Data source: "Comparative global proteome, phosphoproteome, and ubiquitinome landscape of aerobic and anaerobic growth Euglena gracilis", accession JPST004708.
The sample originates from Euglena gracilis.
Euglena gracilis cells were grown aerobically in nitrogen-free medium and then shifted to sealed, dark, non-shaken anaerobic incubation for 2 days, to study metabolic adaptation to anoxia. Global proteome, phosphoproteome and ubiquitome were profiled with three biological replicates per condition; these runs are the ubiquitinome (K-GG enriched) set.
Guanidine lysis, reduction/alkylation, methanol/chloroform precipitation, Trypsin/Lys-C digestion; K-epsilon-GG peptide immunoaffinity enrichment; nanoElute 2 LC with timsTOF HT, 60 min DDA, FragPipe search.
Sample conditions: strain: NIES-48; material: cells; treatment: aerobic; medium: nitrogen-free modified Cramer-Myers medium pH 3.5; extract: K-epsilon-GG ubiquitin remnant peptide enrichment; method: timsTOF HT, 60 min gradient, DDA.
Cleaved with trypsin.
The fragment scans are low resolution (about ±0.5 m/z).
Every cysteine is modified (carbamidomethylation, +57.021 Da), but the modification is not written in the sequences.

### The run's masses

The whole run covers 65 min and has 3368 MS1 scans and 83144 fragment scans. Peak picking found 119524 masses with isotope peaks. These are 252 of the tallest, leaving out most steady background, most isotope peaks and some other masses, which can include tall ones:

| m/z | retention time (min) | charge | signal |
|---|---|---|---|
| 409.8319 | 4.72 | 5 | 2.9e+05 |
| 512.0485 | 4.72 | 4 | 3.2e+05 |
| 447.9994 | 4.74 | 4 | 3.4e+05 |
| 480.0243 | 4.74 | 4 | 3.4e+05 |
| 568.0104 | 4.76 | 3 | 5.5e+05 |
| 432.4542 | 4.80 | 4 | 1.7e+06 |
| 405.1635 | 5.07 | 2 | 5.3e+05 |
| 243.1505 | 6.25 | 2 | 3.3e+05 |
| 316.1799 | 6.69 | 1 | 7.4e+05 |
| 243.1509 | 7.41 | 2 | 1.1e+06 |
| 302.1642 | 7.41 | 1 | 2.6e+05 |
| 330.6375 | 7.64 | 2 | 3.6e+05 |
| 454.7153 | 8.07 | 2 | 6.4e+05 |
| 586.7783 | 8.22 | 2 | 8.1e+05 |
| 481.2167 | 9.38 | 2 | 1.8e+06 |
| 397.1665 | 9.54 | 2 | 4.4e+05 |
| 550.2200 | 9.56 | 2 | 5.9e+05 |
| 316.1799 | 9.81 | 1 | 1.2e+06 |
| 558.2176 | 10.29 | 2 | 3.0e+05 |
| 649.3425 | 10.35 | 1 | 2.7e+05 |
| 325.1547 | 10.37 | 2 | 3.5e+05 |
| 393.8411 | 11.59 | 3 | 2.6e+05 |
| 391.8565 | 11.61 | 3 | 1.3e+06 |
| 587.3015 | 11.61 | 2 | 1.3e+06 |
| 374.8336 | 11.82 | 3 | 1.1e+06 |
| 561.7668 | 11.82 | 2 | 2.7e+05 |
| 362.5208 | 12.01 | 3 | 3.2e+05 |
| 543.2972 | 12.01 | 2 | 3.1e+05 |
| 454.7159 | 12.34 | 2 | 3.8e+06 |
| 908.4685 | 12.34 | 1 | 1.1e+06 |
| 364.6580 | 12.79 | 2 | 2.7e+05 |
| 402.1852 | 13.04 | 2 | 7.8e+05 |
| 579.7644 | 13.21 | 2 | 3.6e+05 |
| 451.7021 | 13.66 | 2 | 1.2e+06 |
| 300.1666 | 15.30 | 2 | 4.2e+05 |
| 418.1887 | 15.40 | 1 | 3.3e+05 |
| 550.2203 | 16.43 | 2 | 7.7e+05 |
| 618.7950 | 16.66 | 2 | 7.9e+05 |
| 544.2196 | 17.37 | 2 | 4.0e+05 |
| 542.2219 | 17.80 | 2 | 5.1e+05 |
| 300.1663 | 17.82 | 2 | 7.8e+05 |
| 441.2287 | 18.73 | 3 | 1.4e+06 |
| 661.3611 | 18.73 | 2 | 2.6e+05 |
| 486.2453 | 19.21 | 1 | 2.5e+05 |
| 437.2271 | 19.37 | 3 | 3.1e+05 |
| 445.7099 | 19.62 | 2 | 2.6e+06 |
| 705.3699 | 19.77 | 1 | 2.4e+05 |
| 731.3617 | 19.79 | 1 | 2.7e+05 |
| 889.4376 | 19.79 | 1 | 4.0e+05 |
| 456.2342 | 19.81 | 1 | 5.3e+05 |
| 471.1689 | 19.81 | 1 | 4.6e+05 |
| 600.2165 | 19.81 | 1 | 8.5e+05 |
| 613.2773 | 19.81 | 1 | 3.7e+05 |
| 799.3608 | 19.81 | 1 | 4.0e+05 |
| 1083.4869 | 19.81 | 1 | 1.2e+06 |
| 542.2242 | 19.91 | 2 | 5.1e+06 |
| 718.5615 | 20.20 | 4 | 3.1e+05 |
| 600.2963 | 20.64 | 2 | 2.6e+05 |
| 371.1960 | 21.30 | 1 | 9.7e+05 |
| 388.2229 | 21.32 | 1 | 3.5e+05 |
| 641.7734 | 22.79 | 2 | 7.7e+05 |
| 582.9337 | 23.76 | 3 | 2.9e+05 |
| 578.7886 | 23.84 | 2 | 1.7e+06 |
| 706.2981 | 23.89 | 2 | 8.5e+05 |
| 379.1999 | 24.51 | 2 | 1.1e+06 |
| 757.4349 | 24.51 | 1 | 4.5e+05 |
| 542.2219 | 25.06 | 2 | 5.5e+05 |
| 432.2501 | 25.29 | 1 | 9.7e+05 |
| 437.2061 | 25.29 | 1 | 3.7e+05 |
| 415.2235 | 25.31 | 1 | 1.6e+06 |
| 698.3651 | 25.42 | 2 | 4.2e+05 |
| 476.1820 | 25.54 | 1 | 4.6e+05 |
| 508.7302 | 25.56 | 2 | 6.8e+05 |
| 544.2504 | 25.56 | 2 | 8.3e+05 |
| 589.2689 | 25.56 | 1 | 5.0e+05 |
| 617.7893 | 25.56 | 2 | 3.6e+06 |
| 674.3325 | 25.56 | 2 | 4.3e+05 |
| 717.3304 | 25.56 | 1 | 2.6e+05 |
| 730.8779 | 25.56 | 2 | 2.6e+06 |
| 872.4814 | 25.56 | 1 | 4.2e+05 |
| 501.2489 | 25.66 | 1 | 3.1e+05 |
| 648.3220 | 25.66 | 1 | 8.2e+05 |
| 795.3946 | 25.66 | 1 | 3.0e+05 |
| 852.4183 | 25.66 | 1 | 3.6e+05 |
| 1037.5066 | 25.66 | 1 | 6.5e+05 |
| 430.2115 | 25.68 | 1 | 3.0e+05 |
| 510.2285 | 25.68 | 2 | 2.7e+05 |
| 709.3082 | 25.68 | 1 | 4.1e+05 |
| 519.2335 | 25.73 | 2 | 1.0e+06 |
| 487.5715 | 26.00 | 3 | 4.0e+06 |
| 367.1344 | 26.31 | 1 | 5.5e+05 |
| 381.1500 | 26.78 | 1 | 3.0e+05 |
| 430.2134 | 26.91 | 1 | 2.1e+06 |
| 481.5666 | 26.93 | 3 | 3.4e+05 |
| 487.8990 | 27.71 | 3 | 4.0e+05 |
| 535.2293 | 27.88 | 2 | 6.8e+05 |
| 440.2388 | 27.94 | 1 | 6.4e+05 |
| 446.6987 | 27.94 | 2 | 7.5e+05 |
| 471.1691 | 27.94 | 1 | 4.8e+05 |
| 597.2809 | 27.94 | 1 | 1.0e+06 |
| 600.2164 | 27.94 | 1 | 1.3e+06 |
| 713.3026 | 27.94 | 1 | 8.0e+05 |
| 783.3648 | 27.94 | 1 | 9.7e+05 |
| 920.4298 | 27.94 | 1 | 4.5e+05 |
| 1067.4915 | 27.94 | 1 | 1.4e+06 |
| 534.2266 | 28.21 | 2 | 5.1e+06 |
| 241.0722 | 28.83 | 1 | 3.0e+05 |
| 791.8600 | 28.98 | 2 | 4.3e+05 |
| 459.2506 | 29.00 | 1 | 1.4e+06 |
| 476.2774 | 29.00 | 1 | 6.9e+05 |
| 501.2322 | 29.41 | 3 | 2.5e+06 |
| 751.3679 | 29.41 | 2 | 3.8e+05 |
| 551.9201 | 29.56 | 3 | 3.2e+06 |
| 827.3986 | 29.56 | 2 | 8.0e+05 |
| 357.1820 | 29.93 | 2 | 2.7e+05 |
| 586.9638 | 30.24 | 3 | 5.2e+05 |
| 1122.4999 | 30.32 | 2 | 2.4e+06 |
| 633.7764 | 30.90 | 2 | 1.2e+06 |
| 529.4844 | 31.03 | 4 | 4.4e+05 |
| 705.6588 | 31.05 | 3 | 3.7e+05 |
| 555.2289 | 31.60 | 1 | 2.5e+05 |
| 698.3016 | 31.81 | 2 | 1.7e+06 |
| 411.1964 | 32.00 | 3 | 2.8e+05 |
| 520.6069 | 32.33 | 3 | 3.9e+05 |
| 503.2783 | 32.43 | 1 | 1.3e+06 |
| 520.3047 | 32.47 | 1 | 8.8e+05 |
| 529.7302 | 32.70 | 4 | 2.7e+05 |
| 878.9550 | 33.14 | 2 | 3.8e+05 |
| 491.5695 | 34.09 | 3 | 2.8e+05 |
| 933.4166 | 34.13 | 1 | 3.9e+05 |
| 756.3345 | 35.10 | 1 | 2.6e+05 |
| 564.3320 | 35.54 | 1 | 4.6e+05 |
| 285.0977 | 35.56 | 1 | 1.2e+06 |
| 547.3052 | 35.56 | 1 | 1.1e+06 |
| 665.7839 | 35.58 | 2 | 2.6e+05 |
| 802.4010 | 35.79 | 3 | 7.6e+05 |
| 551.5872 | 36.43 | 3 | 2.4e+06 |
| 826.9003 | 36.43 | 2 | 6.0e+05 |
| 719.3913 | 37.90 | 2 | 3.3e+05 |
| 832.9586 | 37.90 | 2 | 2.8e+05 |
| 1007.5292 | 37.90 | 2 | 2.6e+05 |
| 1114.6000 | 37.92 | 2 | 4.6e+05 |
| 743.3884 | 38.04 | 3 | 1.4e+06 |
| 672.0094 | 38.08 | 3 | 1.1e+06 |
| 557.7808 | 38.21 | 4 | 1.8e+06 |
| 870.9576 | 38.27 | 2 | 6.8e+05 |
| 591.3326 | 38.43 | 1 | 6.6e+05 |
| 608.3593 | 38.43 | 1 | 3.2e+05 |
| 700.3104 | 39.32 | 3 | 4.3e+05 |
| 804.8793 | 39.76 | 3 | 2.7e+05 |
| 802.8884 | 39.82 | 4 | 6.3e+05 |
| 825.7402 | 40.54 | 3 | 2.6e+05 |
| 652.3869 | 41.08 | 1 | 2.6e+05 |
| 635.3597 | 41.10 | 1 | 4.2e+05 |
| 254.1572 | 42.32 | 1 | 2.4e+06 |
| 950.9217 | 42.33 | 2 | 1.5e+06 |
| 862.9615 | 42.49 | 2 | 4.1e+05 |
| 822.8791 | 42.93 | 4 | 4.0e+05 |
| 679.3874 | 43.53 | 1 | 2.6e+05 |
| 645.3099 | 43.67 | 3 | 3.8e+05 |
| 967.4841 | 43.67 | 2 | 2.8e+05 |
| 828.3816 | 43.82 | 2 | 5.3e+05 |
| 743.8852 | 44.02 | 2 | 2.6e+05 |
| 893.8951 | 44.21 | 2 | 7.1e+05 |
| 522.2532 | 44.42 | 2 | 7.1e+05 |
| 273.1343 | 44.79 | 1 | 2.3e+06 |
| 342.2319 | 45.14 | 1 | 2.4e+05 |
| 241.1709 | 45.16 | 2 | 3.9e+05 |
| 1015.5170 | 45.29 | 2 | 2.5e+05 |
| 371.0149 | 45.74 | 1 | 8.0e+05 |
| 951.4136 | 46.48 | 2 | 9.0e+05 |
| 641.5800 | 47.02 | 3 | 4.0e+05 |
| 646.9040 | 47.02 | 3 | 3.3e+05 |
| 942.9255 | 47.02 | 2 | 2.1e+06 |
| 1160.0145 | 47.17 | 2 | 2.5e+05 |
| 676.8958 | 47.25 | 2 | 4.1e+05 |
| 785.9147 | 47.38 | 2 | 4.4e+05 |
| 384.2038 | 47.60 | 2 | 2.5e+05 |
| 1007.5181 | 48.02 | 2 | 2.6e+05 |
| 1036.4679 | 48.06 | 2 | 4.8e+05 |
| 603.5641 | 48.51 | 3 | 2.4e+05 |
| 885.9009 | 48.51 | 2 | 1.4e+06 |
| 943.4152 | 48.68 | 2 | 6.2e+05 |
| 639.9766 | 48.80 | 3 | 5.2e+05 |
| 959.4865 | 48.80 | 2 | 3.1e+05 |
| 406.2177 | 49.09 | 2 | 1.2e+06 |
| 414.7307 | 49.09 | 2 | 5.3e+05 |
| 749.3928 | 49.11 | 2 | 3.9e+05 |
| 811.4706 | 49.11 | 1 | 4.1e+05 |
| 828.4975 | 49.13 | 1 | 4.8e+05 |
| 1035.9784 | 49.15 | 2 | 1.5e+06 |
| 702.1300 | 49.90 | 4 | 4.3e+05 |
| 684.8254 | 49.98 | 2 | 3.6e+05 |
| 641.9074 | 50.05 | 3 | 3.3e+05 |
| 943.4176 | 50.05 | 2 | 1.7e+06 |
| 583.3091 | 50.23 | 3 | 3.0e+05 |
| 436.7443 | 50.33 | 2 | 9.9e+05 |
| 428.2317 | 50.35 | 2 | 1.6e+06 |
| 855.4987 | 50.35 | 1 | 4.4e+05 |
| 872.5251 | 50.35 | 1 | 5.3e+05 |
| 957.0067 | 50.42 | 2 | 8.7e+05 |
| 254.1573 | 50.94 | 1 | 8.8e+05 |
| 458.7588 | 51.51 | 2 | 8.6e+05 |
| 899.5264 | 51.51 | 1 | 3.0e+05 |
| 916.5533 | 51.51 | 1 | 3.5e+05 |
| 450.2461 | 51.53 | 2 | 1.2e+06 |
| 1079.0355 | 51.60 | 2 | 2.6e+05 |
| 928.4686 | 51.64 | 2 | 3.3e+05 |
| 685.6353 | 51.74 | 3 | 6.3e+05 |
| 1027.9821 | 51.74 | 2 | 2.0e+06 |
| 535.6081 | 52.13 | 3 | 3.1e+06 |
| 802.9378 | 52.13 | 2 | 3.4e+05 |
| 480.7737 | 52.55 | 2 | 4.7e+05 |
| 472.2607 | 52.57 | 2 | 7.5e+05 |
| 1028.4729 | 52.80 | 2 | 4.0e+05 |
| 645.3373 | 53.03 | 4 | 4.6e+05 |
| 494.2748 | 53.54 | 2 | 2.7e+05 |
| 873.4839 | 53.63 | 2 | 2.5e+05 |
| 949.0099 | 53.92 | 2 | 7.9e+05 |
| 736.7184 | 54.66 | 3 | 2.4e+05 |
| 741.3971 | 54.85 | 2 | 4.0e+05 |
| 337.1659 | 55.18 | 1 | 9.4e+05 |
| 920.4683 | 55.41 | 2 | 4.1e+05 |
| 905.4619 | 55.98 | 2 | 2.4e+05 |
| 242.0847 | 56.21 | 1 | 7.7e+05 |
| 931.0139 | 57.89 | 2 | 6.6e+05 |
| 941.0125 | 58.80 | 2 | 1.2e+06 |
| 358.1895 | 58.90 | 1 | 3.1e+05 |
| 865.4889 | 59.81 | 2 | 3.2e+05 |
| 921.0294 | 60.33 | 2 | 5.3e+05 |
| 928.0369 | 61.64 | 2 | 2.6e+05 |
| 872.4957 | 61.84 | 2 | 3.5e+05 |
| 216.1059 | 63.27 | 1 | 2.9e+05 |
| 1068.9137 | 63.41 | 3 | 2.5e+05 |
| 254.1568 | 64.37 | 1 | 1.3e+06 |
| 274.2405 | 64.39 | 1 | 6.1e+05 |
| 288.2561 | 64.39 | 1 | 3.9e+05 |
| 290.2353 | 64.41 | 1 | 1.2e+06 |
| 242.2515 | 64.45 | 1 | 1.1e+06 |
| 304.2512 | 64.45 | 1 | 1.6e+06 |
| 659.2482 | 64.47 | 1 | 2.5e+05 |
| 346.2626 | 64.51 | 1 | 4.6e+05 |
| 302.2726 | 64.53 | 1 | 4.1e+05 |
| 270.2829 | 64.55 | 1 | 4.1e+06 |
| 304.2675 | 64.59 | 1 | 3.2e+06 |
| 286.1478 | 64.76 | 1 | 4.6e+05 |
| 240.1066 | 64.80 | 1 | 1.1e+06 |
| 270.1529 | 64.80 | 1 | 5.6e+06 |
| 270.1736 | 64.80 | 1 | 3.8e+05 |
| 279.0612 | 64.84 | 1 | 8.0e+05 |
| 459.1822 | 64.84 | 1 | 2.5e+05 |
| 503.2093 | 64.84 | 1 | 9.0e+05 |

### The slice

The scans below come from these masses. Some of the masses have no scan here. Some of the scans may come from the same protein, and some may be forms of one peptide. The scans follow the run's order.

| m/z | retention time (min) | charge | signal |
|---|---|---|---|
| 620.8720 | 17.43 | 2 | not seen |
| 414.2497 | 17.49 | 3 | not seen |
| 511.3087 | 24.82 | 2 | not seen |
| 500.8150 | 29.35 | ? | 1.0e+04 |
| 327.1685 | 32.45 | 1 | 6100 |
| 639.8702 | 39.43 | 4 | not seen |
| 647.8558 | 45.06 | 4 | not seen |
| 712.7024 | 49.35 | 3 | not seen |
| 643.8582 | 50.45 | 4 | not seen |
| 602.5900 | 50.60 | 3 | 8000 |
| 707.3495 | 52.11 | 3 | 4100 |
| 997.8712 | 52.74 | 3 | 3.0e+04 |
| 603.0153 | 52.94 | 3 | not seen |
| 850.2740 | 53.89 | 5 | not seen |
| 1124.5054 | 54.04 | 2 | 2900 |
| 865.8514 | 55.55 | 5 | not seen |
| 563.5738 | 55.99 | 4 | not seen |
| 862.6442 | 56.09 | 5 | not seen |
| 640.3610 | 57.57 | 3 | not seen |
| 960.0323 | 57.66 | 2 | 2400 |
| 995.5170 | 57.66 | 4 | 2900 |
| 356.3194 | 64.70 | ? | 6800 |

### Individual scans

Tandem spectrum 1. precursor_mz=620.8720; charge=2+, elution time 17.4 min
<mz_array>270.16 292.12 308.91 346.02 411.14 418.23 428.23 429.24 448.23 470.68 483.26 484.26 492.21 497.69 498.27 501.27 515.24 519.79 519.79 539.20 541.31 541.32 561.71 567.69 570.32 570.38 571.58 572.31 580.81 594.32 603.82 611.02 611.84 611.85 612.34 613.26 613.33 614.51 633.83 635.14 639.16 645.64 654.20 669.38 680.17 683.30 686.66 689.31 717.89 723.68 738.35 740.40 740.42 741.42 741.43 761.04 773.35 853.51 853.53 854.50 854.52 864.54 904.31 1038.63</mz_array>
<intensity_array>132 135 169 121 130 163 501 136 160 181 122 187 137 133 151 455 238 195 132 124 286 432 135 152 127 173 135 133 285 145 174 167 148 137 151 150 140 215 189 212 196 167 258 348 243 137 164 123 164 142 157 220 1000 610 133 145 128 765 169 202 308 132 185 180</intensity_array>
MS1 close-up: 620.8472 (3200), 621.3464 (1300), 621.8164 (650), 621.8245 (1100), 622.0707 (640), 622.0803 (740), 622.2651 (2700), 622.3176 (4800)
Rank 1: TTGKIAQIPVGR (prob. 99%)
Protein: ATP synthase subunit alpha, chloroplastic (atpA, P30392, Euglena gracilis)
Annotated peaks: [(428.23, "y_4"), (429.24, "y_4 M+1"), (483.26, "b_5-H2O"), (484.26, "b_5-NH3"), (501.27, "b_5"), (519.79, "y_10 2+"), (541.32, "y_5"), (570.38, "y_11 2+"), (572.31, "b_6"), (669.38, "y_6"), (683.30, "b_7-NH3"), (740.42, "y_7"), (741.42, "y_7 M+1"), (853.51, "y_8"), (1038.63, "y_10")]

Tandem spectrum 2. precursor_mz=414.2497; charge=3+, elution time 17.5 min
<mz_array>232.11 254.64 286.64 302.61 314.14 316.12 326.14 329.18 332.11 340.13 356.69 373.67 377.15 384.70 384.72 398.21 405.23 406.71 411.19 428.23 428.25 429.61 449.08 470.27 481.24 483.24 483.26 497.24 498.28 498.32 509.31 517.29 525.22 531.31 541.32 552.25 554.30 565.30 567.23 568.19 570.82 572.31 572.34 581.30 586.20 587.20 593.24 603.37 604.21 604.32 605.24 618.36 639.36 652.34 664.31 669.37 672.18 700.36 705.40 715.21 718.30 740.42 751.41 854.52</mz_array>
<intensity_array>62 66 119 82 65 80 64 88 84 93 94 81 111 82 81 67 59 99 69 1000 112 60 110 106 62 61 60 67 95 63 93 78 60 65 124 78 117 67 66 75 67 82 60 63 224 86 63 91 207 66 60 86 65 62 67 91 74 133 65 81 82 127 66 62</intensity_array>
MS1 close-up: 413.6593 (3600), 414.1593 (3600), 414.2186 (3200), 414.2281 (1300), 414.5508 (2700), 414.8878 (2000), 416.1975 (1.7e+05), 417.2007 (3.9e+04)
Same neutral mass as scan 1, in a different charge state and at about the same time. The peaks in common include that scan's b_6, y_4, y_5, y_6 and y_7.
Rank 1: TTGKIAQIPVGR (prob. 99%)
Protein: ATP synthase subunit alpha, chloroplastic (atpA, P30392, Euglena gracilis)
Annotated peaks: [(286.64, "b_6 2+"), (314.14, "y_3-NH3"), (411.19, "y_4-NH3"), (428.23, "y_4"), (483.24, "b_5-H2O"), (541.32, "y_5"), (554.30, "b_6-H2O"), (572.31, "b_6"), (669.37, "y_6"), (700.36, "b_7"), (740.42, "y_7")]

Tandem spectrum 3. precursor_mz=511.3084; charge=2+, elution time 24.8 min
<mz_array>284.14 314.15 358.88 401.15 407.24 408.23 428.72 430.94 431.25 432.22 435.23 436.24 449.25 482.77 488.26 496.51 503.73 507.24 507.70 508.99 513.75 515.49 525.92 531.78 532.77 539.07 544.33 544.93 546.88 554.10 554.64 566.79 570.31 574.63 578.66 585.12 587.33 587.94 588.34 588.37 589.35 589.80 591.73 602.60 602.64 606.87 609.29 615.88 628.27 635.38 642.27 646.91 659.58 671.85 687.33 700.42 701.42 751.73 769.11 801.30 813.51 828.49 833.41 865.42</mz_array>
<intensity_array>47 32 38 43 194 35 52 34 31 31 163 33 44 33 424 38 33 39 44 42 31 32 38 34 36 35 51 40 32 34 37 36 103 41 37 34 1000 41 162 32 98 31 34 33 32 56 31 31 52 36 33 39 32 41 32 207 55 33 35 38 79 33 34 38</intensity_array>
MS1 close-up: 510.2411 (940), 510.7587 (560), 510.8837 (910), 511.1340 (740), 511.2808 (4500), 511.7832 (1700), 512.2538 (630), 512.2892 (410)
Rank 1: (-17.03)-QPLIVK(+114.04)AR (prob. 95%)
Protein: 60S large subunit ribosomal protein uL15 variant 2 (A0A7L5NWQ3, Euglena gracilis)
Annotated peaks: [(407.24, "y_6 2+ or a_4"), (435.23, "b_4"), (436.24, "b_4 M+1"), (488.26, "y_3"), (570.31, "y_4-NH3"), (587.33, "y_4"), (700.42, "y_5"), (701.42, "y_5 M+1"), (813.51, "y_6")]

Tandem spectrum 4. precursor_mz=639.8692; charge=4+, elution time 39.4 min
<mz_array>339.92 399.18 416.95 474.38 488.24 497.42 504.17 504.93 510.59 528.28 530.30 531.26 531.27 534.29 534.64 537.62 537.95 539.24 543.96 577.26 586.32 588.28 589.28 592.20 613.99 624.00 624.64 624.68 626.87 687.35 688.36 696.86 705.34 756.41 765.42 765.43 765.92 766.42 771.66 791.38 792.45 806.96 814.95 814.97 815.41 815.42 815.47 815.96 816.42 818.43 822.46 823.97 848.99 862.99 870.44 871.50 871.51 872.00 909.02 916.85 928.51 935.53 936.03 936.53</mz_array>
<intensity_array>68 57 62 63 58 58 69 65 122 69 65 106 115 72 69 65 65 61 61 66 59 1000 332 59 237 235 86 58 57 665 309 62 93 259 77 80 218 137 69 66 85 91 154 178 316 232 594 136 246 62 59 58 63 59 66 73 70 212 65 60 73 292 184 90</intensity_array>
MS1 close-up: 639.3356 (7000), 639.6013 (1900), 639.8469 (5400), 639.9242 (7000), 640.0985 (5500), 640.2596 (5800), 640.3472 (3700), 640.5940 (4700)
Rank 1: KYRQELKIVNVGTVLQVGDGIAR (prob. 90%)
Protein: ATP synthase subunit alpha, chloroplastic (atpA, P30392, Euglena gracilis)
Annotated peaks: [(531.27, "y_5"), (588.28, "y_6"), (589.28, "y_6 M+1"), (687.35, "y_7"), (688.36, "y_7 M+1"), (705.34, "b_5"), (765.92, "b_13 2+"), (814.97, "b_14 2+"), (815.47, "y_8"), (818.43, "b_6"), (872.00, "b_15 2+"), (935.53, "b_16 2+")]

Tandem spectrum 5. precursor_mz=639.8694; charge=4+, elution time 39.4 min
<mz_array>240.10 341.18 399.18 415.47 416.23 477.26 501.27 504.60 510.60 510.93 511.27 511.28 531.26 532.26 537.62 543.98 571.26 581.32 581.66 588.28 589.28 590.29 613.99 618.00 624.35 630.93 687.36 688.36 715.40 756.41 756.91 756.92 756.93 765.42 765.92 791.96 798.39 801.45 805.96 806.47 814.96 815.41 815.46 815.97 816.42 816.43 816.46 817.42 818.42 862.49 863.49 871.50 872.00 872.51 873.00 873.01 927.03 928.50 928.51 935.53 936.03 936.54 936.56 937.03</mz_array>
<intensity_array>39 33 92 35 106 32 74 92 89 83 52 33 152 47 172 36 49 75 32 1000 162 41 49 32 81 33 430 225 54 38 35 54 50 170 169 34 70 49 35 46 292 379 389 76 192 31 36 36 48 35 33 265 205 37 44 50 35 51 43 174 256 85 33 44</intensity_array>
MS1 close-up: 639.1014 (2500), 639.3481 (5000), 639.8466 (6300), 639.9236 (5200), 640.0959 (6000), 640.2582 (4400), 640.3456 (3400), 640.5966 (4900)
Same precursor as scan 4 and at about the same time. Shared peaks include that scan's b_6, b_14 2+, b_15 2+, b_16 2+, y_5, y_6, y_7 and y_8.
Rank 1: KYRQELKIVNVGTVLQVGDGIAR (prob. 99%)
Protein: ATP synthase subunit alpha, chloroplastic (atpA, P30392, Euglena gracilis)
Annotated peaks: [(341.18, "y_3-H2O"), (399.18, "y_4-NH3"), (416.23, "y_4"), (510.60, "b_13 3+"), (531.26, "y_5"), (532.26, "y_5 M+1"), (571.26, "y_6-NH3"), (588.28, "y_6"), (589.28, "y_6 M+1"), (624.35, "b_16 3+"), (687.36, "y_7"), (765.42, "b_13 2+"), (798.39, "y_8-NH3"), (814.96, "b_14 2+"), (815.46, "y_8"), (818.42, "b_6"), (871.50, "b_15 2+"), (936.03, "b_16 2+")]

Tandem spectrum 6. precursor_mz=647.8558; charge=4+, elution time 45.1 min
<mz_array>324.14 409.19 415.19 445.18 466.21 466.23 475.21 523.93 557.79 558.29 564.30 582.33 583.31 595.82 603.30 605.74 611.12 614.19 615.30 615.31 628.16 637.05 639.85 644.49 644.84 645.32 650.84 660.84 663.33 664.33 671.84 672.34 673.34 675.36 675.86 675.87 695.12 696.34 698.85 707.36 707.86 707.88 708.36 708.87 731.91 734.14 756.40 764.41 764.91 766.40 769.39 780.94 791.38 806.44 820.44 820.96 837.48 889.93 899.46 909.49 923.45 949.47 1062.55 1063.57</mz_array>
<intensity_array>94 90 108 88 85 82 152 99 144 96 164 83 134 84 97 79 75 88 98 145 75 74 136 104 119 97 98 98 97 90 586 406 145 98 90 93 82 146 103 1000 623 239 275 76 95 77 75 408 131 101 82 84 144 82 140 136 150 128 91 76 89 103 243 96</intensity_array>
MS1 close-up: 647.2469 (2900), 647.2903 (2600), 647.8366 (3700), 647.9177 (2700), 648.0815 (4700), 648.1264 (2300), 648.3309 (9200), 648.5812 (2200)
Rank 1: SVHEPLQTGLIAIDAM(+15.99)IPIGRGQR (prob. 90%)
Protein: ATP synthase subunit alpha, chloroplastic (atpA, P30392, Euglena gracilis)
Annotated peaks: [(324.14, "b_3"), (475.21, "b_9 2+"), (663.33, "b_6"), (671.84, "y_12 2+"), (707.36, "y_13 2+"), (764.41, "y_14 2+ or b_15-H2O 2+"), (766.40, "y_7-NH3"), (791.38, "b_7"), (820.44, "y_15 2+"), (899.46, "y_17 2+"), (949.47, "b_9"), (1062.55, "b_10"), (1063.57, "b_10 M+1")]

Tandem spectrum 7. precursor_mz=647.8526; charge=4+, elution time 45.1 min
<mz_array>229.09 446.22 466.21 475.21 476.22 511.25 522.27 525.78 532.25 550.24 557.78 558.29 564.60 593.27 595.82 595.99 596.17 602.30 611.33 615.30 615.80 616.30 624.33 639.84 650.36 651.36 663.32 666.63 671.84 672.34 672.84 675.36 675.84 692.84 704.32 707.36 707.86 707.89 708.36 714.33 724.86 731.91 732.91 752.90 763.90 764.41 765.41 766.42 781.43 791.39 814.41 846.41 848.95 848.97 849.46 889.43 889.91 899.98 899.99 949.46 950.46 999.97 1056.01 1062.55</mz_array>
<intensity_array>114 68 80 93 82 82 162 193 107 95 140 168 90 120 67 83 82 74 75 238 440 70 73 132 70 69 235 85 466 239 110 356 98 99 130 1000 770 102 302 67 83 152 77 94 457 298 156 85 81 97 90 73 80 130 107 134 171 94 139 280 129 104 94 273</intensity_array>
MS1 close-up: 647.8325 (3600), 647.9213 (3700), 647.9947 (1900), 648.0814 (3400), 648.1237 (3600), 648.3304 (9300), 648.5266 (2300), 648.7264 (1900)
Same precursor as scan 6 and at about the same time. The peaks in common include that scan's b_6, b_7, b_9, b_9 2+, b_10, y_12 2+ and y_13 2+.
Rank 1: SVHEPLQTGLIAIDAM(+15.99)IPIGRGQR (prob. 99%)
Protein: ATP synthase subunit alpha, chloroplastic (atpA, P30392, Euglena gracilis)
Annotated peaks: [(475.21, "b_9 2+"), (522.27, "y_9 2+ or a_5"), (532.25, "b_5-H2O or b_10 2+"), (550.24, "b_5"), (557.78, "y_10 2+"), (615.80, "y_11 2+ or b_12-NH3 2+"), (624.33, "b_12 2+"), (663.32, "b_6"), (671.84, "y_12 2+"), (707.36, "y_13 2+"), (763.90, "y_14 2+"), (791.39, "b_7"), (848.97, "y_16 2+"), (899.99, "y_17 2+"), (949.46, "b_9"), (950.46, "b_9 M+1"), (1062.55, "b_10")]

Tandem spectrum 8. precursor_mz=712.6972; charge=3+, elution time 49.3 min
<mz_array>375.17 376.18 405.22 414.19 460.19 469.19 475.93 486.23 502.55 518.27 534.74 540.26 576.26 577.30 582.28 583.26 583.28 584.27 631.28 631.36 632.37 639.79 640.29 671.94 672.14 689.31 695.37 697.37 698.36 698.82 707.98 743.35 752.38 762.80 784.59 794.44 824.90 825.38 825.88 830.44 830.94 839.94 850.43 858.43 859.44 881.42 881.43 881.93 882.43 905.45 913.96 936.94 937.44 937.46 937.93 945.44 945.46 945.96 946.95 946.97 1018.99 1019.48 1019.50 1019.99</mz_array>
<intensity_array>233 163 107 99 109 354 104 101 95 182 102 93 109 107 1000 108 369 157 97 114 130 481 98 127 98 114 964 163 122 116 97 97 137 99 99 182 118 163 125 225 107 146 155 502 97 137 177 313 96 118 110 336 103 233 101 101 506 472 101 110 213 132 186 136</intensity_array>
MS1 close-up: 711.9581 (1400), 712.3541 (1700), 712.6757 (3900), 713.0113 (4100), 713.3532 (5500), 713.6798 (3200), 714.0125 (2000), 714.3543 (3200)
Rank 1: VFQIYHFTNQYLLFM(+15.99)R (prob. 99%)
Protein: Beta-1,3-glucan synthase (GSL2, A0A1W7HIL6, Euglena gracilis)
Annotated peaks: [(375.17, "b_3"), (469.19, "y_3"), (582.28, "y_4"), (583.26, "y_4 M+1"), (639.79, "b_10 2+"), (695.37, "y_5"), (743.35, "y_11 2+"), (824.90, "y_12 2+"), (858.43, "y_6"), (859.44, "y_6 M+1"), (881.93, "y_13 2+"), (945.46, "y_14 2+"), (1018.99, "y_15 2+")]

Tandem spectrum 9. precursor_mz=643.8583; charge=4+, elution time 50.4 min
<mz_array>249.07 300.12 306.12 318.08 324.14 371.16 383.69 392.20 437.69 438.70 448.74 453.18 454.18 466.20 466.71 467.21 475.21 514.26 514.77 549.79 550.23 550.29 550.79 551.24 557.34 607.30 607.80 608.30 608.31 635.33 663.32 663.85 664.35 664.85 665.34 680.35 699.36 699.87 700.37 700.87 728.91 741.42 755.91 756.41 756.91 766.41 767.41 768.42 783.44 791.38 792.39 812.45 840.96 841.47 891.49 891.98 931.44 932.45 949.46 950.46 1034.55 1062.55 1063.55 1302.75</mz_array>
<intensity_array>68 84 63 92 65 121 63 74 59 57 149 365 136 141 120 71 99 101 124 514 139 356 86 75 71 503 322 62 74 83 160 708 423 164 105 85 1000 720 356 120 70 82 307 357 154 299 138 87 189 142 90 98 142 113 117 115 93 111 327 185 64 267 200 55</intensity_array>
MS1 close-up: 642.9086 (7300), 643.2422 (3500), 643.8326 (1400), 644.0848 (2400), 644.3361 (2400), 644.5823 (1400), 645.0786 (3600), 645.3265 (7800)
Compared with scan 7, this peptide measures about 15.98 Da lighter. Shared peaks include that scan's b_5, b_6, b_7, b_9, b_9 2+ and b_10. Shifted by that mass, divided by the ion's charge: that scan's y_10 2+ to 549.79, y_12 2+ to 663.85, y_13 2+ to 699.36, y_14 2+ to 756.41, y_16 2+ to 840.96.
Rank 1: SVHEPLQTGLIAIDAMIPIGRGQR (prob. 99%)
Protein: ATP synthase subunit alpha, chloroplastic (atpA, P30392, Euglena gracilis)
Annotated peaks: [(306.12, "b_3-H2O"), (324.14, "b_3"), (392.20, "y_7 2+"), (448.74, "y_8 2+"), (453.18, "b_4"), (454.18, "b_4 M+1"), (475.21, "b_9 2+"), (514.26, "y_9 2+"), (549.79, "y_10 2+"), (550.29, "b_5"), (607.30, "y_11 2+"), (635.33, "a_6"), (663.32, "b_6"), (663.85, "y_12 2+"), (680.35, "b_13 2+"), (699.36, "y_13 2+"), (728.91, "b_14-H2O 2+"), (756.41, "y_14 2+"), (766.41, "y_7-NH3"), (767.41, "y_7-NH3 M+1"), (783.44, "y_7"), (791.38, "b_7"), (792.39, "b_7 M+1"), (812.45, "y_15 2+"), (840.96, "y_16 2+"), (891.49, "y_17 2+"), (931.44, "b_9-H2O"), (932.45, "b_9-NH3"), (949.46, "b_9"), (950.46, "b_9 M+1"), (1034.55, "a_10"), (1062.55, "b_10"), (1063.55, "b_10 M+1")]

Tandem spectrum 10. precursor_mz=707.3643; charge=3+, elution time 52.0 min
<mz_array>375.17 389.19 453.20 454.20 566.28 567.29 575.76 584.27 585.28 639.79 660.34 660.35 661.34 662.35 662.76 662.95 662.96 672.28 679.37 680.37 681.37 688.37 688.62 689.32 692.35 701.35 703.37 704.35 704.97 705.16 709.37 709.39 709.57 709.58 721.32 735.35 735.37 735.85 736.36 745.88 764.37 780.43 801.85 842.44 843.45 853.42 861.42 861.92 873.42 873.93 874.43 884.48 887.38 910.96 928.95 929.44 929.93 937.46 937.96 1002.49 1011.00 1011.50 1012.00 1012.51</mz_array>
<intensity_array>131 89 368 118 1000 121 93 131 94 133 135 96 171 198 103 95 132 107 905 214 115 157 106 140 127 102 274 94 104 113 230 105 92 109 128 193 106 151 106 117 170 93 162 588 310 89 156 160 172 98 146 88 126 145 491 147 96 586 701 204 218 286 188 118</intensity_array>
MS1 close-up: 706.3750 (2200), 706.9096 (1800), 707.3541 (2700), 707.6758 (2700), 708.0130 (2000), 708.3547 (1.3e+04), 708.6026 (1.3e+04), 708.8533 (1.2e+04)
Compared with scan 8, this peptide measures about 16.00 Da lighter. The peaks in common include that scan's b_3 and b_10 2+. Shifted by that mass, divided by the ion's charge: that scan's y_3 to 453.20, y_4 to 566.28, y_5 to 679.37, y_6 to 842.44, y_11 2+ to 735.35.
Rank 1: VFQIYHFTNQYLLFMR (prob. 99%)
Protein: Beta-1,3-glucan synthase (GSL2, A0A1W7HIL6, Euglena gracilis)
Annotated peaks: [(375.17, "b_3"), (453.20, "y_3"), (454.20, "y_3 M+1"), (566.28, "y_4"), (567.29, "y_4 M+1"), (575.76, "b_9 2+"), (639.79, "b_10 2+"), (679.37, "y_5"), (680.37, "y_5 M+1"), (721.32, "b_11 2+"), (735.35, "y_11 2+"), (842.44, "y_6"), (843.45, "y_6 M+1"), (873.42, "y_13 2+"), (937.96, "y_14 2+"), (1011.00, "y_15 2+")]

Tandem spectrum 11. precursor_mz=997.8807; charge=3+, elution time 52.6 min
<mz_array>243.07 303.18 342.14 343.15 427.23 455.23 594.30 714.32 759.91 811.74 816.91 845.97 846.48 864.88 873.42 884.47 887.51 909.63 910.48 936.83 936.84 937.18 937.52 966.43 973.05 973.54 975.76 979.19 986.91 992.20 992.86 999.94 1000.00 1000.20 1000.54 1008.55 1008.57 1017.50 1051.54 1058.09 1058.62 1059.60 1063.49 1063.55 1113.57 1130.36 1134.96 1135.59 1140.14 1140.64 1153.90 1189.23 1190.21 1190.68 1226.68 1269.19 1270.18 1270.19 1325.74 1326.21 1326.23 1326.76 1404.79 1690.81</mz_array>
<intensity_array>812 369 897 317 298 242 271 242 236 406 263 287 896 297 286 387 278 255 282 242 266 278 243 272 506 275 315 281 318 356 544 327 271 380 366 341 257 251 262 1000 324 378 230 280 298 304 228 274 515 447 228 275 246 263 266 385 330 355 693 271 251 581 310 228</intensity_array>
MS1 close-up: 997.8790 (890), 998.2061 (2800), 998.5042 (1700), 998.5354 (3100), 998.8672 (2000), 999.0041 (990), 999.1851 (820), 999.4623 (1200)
Rank 1: GQGVICVYVAIGQKASSVSQIVTTLEKR (prob. 99%)
Protein: ATP synthase subunit alpha, chloroplastic (atpA, P30392, Euglena gracilis)
Annotated peaks: [(243.07, "b_3"), (303.18, "y_2"), (342.14, "b_4"), (427.23, "a_5"), (455.23, "b_5"), (714.32, "b_7"), (759.91, "y_14 2+"), (816.91, "b_16 2+"), (846.48, "y_7"), (884.47, "y_24 3+"), (909.63, "b_18 2+"), (973.05, "y_18 2+"), (979.19, "y_27 3+"), (992.20, "p-H2O 3+"), (1000.00, "y_19-NH3 2+ or y_19-H2O 2+"), (1008.55, "y_19 2+"), (1017.50, "b_20 2+"), (1058.09, "y_20 2+"), (1140.14, "y_21 2+"), (1189.23, "y_22 2+"), (1269.19, "y_23 2+"), (1325.74, "y_24 2+")]

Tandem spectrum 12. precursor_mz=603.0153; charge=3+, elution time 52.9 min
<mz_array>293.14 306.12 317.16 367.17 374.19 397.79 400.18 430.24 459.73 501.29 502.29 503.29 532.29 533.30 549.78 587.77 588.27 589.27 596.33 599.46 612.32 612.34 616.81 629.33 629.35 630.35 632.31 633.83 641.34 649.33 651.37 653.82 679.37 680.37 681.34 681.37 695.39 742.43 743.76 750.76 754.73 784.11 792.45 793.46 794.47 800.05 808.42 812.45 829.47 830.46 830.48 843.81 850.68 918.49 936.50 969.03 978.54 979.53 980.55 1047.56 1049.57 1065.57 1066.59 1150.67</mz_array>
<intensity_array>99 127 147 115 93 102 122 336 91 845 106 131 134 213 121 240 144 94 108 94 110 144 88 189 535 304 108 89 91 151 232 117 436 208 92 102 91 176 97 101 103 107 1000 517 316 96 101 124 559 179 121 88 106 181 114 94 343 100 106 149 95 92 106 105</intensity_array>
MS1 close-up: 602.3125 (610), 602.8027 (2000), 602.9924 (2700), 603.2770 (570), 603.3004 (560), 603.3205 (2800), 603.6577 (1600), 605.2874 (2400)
Rank 1: RVIYFLWSLQAIAAR (prob. 99%)
Protein: Beta-1,3-glucan synthase (GSL2, A0A1W7HIL6, Euglena gracilis)
Annotated peaks: [(317.16, "y_3"), (430.24, "y_4"), (501.29, "y_5"), (502.29, "y_5 M+1"), (532.29, "b_4"), (533.30, "b_8 2+"), (612.34, "y_6-NH3"), (629.35, "y_6"), (651.37, "a_5"), (653.82, "b_10 2+"), (679.37, "b_5"), (680.37, "b_5 M+1"), (742.43, "y_7"), (792.45, "b_6"), (793.46, "b_6 M+1"), (812.45, "y_8-NH3"), (829.47, "y_8"), (830.46, "y_8 M+1"), (978.54, "b_7"), (979.53, "b_7 M+1"), (1047.56, "b_8-H2O"), (1065.57, "b_8")]

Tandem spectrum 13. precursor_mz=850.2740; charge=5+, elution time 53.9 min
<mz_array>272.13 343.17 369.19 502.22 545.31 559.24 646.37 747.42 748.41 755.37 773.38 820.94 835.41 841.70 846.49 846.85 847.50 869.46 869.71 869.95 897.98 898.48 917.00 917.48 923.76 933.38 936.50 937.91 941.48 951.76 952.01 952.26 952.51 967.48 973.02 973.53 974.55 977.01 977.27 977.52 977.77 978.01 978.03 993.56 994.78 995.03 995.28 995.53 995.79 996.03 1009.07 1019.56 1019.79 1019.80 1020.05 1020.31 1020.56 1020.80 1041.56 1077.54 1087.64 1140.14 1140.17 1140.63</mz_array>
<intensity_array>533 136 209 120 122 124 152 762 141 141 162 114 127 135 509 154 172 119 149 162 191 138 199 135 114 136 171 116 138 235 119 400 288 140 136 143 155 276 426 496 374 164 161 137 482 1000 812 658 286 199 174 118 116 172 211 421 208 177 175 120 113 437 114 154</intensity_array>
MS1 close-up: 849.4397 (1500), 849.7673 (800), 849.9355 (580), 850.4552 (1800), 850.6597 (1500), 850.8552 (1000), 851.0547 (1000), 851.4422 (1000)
Rank 1: TAVATDTILNQKGQGVICVYVAIGQKASSVSQIVTTLEKR (prob. 90%)
Protein: ATP synthase subunit alpha, chloroplastic (atpA, P30392, Euglena gracilis)
Annotated peaks: [(272.13, "b_3"), (343.17, "b_4"), (545.31, "y_4"), (559.24, "b_6"), (646.37, "y_5"), (747.42, "y_6"), (748.41, "y_6 M+1"), (755.37, "b_8-H2O"), (773.38, "b_8"), (846.49, "y_7"), (941.48, "y_8-H2O"), (1087.64, "y_9"), (1140.14, "y_21 2+")]

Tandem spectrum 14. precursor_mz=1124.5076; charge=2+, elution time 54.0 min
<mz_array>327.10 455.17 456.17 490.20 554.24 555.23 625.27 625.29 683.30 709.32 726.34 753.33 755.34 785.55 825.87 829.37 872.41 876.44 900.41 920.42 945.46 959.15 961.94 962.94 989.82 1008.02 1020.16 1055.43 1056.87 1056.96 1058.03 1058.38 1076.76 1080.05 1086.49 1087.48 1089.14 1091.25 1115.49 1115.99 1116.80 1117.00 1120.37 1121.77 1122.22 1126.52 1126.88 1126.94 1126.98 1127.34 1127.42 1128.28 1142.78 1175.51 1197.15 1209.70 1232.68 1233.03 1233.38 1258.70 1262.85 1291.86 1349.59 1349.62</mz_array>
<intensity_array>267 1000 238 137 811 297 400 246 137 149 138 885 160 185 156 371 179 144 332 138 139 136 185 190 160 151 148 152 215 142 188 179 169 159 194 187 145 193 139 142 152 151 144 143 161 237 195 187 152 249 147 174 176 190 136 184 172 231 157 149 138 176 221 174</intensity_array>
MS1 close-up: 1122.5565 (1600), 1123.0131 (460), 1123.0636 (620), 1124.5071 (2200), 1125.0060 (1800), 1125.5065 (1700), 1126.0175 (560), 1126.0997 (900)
Rank 1: YYQVAQFDFWAFQTYDR (prob. 99%)
Protein: Beta-1,3-glucan synthase (GSL2, A0A1W7HIL6, Euglena gracilis)
Annotated peaks: [(327.10, "b_2"), (455.17, "b_3"), (456.17, "b_3 M+1"), (554.24, "y_4 or b_4"), (625.27, "b_5"), (753.33, "b_6"), (829.37, "y_6"), (872.41, "a_7"), (900.41, "y_7 or b_7"), (1086.49, "y_8"), (1115.49, "p-H2O 2+")]

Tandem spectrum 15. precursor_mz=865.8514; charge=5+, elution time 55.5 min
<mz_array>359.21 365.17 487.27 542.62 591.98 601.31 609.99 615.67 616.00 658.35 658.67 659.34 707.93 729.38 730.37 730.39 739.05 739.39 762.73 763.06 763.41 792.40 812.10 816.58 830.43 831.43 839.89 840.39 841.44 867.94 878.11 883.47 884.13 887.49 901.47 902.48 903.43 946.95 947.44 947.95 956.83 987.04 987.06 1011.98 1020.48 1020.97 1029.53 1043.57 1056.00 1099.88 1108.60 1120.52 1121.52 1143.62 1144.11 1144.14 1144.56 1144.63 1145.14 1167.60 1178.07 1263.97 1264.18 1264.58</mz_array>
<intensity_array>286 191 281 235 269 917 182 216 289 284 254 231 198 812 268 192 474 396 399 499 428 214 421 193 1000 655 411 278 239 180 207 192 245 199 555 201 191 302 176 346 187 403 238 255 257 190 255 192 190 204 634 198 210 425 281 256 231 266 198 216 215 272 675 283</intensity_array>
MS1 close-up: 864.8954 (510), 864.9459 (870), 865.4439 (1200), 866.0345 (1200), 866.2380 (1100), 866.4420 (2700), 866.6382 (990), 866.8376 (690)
Rank 1: AM(+15.99)KQVAGKLKLELAQFAELEAFSQFASDLDQATQNQLAR (prob. 99%)
Protein: ATP synthase subunit alpha, chloroplastic (atpA, P30392, Euglena gracilis)
Annotated peaks: [(359.21, "y_3"), (365.17, "y_6 2+"), (487.27, "y_4"), (601.31, "y_5"), (729.38, "y_6"), (730.37, "y_6 M+1"), (739.05, "b_20 3+"), (763.06, "b_21 3+"), (812.10, "b_22 3+"), (830.43, "y_7 or b_8"), (883.47, "y_8-H2O or b_24 3+"), (901.47, "y_8"), (902.48, "y_8 M+1"), (946.95, "y_17 2+"), (987.04, "b_18 2+"), (1020.48, "y_18 2+"), (1029.53, "y_9"), (1043.57, "b_19 2+ or a_10"), (1056.00, "y_19 2+"), (1108.60, "b_20 2+"), (1120.52, "y_20 2+"), (1143.62, "b_21 2+"), (1144.56, "y_10")]

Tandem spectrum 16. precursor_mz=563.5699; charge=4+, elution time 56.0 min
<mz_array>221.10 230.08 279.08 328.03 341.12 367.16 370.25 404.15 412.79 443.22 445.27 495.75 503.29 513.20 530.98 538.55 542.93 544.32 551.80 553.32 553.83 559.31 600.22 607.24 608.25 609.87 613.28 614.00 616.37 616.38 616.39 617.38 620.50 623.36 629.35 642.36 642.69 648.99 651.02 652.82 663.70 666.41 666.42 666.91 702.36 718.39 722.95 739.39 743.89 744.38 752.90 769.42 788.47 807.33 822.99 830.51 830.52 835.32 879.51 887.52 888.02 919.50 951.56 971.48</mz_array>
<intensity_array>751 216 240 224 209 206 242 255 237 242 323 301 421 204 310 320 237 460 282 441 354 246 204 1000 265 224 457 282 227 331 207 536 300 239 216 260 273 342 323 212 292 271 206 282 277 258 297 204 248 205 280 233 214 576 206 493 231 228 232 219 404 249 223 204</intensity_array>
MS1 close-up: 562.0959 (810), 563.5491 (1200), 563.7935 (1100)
Rank 1: TFTQEAELLLKFTIIDLKK (prob. 90%)
Protein: ATP synthase subunit alpha, chloroplastic (atpA, P30392, Euglena gracilis)
Annotated peaks: [(221.10, "a_2"), (370.25, "y_3-H2O"), (503.29, "y_4"), (553.32, "y_9 2+"), (559.31, "p-H2O 4+"), (607.24, "b_5"), (608.25, "b_5 M+1"), (609.87, "y_10 2+"), (616.38, "y_5"), (666.91, "y_11 2+"), (702.36, "b_12-H2O 2+ or b_18 3+"), (722.95, "y_12 2+"), (752.90, "b_13-H2O 2+"), (807.33, "b_7"), (822.99, "y_14 2+"), (830.51, "y_7"), (888.02, "y_15 2+"), (951.56, "y_16 2+")]

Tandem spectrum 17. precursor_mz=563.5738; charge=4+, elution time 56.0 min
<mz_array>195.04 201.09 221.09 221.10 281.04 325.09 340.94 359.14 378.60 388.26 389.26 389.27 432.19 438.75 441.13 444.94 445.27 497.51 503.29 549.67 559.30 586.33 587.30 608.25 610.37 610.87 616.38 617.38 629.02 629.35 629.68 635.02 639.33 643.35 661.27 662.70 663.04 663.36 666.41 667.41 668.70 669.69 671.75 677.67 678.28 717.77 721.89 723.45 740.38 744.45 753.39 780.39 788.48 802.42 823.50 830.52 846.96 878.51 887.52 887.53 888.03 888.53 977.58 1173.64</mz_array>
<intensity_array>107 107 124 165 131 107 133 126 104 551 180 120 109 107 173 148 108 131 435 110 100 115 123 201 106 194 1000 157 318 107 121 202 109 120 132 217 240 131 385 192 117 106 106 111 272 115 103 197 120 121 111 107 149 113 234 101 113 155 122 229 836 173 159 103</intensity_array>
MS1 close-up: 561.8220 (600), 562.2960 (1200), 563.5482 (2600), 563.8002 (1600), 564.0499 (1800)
The same precursor as scan 16 and at about the same time. The peaks in common include scan 16's y_4, y_5, y_7, y_10 2+, y_12 2+ and y_15 2+.
Rank 1: TFTQEAELLLKFTIIDLKK (prob. 99%)
Protein: ATP synthase subunit alpha, chloroplastic (atpA, P30392, Euglena gracilis)
Annotated peaks: [(221.10, "a_2"), (388.26, "y_3"), (389.26, "y_3 M+1"), (503.29, "y_4"), (559.30, "p-H2O 4+"), (610.37, "y_10 2+"), (616.38, "y_5"), (617.38, "y_5 M+1"), (629.02, "b_11-H2O 2+ or y_16-H2O 3+"), (661.27, "b_6-NH3"), (666.41, "y_11 2+"), (678.28, "b_6"), (723.45, "y_12 2+"), (823.50, "y_14 2+"), (830.52, "y_7"), (888.03, "y_15 2+"), (977.58, "y_8")]

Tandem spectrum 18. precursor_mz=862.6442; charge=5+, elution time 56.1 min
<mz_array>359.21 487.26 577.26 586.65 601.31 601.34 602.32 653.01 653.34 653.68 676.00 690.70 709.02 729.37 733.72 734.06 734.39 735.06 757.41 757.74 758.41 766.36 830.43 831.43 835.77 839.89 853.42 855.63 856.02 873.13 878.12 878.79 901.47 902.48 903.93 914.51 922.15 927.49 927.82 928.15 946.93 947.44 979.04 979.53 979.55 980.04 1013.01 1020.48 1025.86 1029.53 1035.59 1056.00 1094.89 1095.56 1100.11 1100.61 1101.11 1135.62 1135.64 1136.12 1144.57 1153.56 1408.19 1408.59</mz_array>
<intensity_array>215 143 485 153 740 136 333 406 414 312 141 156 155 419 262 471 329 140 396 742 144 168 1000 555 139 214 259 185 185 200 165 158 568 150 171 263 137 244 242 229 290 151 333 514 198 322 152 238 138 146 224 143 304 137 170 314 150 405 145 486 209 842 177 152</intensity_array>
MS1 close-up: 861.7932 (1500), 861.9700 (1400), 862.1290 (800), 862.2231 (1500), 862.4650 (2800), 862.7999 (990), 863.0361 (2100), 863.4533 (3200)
Relative to scan 15, the neutral mass is about 16.04 Da lighter. Shared peaks include that scan's y_4, y_5, y_6, y_8, y_9, y_10, y_17 2+ and y_18 2+. Moved by the same mass, divided by the ion's charge: scan 15's b_18 2+ to 979.04, b_20 2+ to 1100.61, b_20 3+ to 734.06, b_21 3+ to 757.74.
Rank 1: AMKQVAGKLKLELAQFAELEAFSQFASDLDQATQNQLAR (prob. 99%)
Protein: ATP synthase subunit alpha, chloroplastic (atpA, P30392, Euglena gracilis)
Annotated peaks: [(359.21, "y_3"), (487.26, "y_4"), (601.31, "y_5"), (729.37, "y_6"), (734.06, "b_20 3+"), (757.74, "b_21 3+"), (830.43, "y_7"), (831.43, "y_7 M+1"), (835.77, "b_23 3+"), (901.47, "y_8"), (902.48, "y_8 M+1"), (914.51, "b_17 2+"), (927.49, "b_9"), (946.93, "y_17 2+"), (979.04, "b_18 2+"), (1020.48, "y_18 2+"), (1029.53, "y_9"), (1035.59, "b_19 2+"), (1056.00, "y_19 2+ or b_29 3+"), (1100.61, "b_20 2+"), (1136.12, "b_21 2+"), (1144.57, "y_10")]

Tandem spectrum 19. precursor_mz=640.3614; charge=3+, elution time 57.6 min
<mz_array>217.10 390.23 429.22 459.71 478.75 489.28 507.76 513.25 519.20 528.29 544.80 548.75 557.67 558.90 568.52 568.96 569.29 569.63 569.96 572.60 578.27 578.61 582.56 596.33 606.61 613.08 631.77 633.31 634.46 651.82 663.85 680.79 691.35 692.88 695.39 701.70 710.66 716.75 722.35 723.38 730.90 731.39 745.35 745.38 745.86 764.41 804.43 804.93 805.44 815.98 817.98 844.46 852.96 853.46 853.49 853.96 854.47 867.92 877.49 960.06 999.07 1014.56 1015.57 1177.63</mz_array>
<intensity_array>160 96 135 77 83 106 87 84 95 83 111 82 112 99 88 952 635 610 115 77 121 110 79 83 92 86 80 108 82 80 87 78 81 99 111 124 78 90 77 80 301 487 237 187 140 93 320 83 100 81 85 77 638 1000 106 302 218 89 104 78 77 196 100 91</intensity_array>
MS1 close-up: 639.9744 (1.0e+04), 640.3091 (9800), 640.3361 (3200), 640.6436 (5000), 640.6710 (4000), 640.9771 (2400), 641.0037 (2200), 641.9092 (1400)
Rank 1: TLPFAIVYHLFQLQTK (prob. 99%)
Protein: Beta-1,3-glucan synthase (GSL2, A0A1W7HIL6, Euglena gracilis)
Annotated peaks: [(489.28, "y_4"), (507.76, "y_8 2+"), (568.96, "y_14 3+"), (578.27, "b_10 2+"), (651.82, "b_11 2+"), (695.39, "y_11 2+"), (731.39, "y_12 2+"), (764.41, "y_6"), (804.43, "y_13 2+"), (853.46, "y_14 2+"), (877.49, "y_7"), (1014.56, "y_8"), (1015.57, "y_8 M+1"), (1177.63, "y_9")]

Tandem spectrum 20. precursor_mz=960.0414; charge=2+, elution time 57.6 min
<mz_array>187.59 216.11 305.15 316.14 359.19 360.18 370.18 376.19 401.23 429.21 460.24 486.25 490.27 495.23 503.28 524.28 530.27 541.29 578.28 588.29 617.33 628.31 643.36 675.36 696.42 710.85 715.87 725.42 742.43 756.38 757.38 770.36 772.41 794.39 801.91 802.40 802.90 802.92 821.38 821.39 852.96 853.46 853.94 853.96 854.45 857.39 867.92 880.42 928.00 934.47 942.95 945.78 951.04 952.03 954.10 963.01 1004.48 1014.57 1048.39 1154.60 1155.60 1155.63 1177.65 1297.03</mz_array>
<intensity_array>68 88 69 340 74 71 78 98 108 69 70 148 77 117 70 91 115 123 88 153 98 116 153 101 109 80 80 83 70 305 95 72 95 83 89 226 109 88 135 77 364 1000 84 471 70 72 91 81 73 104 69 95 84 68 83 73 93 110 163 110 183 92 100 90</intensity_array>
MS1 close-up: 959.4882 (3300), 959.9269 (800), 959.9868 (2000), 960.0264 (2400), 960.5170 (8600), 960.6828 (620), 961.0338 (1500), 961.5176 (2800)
The same neutral mass as scan 19, at another charge and at about the same time. Shared peaks include scan 19's b_10 2+, y_8, y_9 and y_14 2+.
Rank 1: TLPFAIVYHLFQLQTK (prob. 99%)
Protein: Beta-1,3-glucan synthase (GSL2, A0A1W7HIL6, Euglena gracilis)
Annotated peaks: [(359.19, "y_3-NH3"), (376.19, "y_3"), (530.27, "b_5"), (578.28, "b_10 2+"), (617.33, "y_5"), (643.36, "b_6"), (715.87, "b_12 2+"), (725.42, "b_7-NH3"), (742.43, "b_7"), (772.41, "b_13 2+"), (853.46, "y_14 2+"), (951.04, "p-H2O 2+"), (1014.57, "y_8"), (1155.60, "b_10"), (1177.65, "y_9")]

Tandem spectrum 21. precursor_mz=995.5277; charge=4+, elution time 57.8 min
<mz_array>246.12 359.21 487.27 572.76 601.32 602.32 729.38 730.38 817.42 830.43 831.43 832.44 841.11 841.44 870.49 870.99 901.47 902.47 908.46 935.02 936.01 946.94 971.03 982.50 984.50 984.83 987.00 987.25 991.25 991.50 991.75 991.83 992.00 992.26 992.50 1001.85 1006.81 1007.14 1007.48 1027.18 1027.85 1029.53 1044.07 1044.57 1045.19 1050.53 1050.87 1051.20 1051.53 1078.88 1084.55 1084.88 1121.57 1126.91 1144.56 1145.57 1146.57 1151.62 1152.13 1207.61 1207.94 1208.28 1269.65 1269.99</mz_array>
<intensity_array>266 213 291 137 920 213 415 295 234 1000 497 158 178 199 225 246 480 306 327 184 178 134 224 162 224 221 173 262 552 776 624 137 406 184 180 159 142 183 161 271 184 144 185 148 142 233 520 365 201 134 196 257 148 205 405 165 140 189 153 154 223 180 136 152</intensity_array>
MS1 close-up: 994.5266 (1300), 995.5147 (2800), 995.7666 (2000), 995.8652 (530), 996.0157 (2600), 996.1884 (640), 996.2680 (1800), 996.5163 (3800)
Compared with scan 18, the neutral mass is about 330.10 Da lighter. Recurring here: scan 18's y_4, y_5, y_6, y_7, y_8, y_9, y_10 and y_17 2+. Shifted by that mass, divided by the ion's charge: that scan's b_19 2+ to 870.49 (b_16 2+ here), b_21 2+ to 971.03 (b_18 2+ here).
Rank 1: QVAGKLKLELAQFAELEAFSQFASDLDQATQNQLAR (prob. 99%)
Protein: ATP synthase subunit alpha, chloroplastic (atpA, P30392, Euglena gracilis)
Annotated peaks: [(246.12, "y_2"), (359.21, "y_3"), (487.27, "y_4"), (572.76, "y_10 2+"), (601.32, "y_5"), (602.32, "y_5 M+1"), (729.38, "y_6"), (817.42, "b_22 3+"), (830.43, "y_7"), (831.43, "y_7 M+1"), (841.11, "b_23 3+"), (870.49, "b_16 2+"), (901.47, "y_8"), (902.47, "y_8 M+1"), (908.46, "b_25 3+"), (935.02, "b_17 2+"), (946.94, "y_17 2+"), (971.03, "b_18 2+"), (984.50, "b_27 3+"), (991.25, "p-H2O 4+"), (1027.18, "b_28 3+"), (1029.53, "y_9"), (1044.07, "b_19 2+"), (1050.87, "b_29 3+"), (1084.55, "b_30 3+"), (1144.56, "y_10"), (1145.57, "y_10 M+1"), (1151.62, "b_11 or b_21 2+")]

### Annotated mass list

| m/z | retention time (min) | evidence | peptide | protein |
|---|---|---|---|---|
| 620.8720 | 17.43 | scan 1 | TTGKIAQIPVGR | atpA |
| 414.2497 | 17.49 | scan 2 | TTGKIAQIPVGR | atpA |
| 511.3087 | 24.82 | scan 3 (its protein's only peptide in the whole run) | (-17.03)-QPLIVK(+114.04)AR | 60S large subunit ribosomal protein uL15 variant 2 (A0A7L5NWQ3) (rests on one peptide) |
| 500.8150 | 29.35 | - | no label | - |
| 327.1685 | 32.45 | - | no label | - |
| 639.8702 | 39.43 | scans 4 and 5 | KYRQELKIVNVGTVLQVGDGIAR | atpA |
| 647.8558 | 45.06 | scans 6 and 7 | SVHEPLQTGLIAIDAM(+15.99)IPIGRGQR | atpA |
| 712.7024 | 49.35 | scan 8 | VFQIYHFTNQYLLFM(+15.99)R | GSL2 |
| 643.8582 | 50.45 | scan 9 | SVHEPLQTGLIAIDAMIPIGRGQR | atpA |
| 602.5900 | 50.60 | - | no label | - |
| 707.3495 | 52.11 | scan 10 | VFQIYHFTNQYLLFMR | GSL2 |
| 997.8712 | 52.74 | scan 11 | GQGVICVYVAIGQKASSVSQIVTTLEKR | atpA |
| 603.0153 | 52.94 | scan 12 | RVIYFLWSLQAIAAR | GSL2 |
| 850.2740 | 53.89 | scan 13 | TAVATDTILNQKGQGVICVYVAIGQKASSVSQIVTTLEKR | atpA |
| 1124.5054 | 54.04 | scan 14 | YYQVAQFDFWAFQTYDR | GSL2 |
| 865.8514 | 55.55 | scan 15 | AM(+15.99)KQVAGKLKLELAQFAELEAFSQFASDLDQATQNQLAR | atpA |
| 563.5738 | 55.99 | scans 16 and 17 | TFTQEAELLLKFTIIDLKK | atpA |
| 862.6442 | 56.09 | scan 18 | AMKQVAGKLKLELAQFAELEAFSQFASDLDQATQNQLAR | atpA |
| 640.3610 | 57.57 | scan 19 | TLPFAIVYHLFQLQTK | GSL2 |
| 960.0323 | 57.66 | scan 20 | TLPFAIVYHLFQLQTK | GSL2 |
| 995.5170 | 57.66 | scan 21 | QVAGKLKLELAQFAELEAFSQFASDLDQATQNQLAR | atpA |
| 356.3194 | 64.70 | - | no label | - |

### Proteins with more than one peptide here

- Scans 1, 2, 4, 5, 6, 7, 9, 11, 13, 15, 16, 17, 18 and 21: 8 peptides of ATP synthase subunit alpha, chloroplastic (atpA, P30392, Euglena gracilis). These scans cover residues 19-41, 91-102, 142-165, 177-216, 375-413 and 481-499 of its 506 residues.
- Scans 8, 10, 12, 14, 19 and 20: 4 peptides of Beta-1,3-glucan synthase (GSL2, A0A1W7HIL6, Euglena gracilis). These scans cover residues 235-251, 632-647, 1259-1273 and 1824-1839 of its 2254 residues.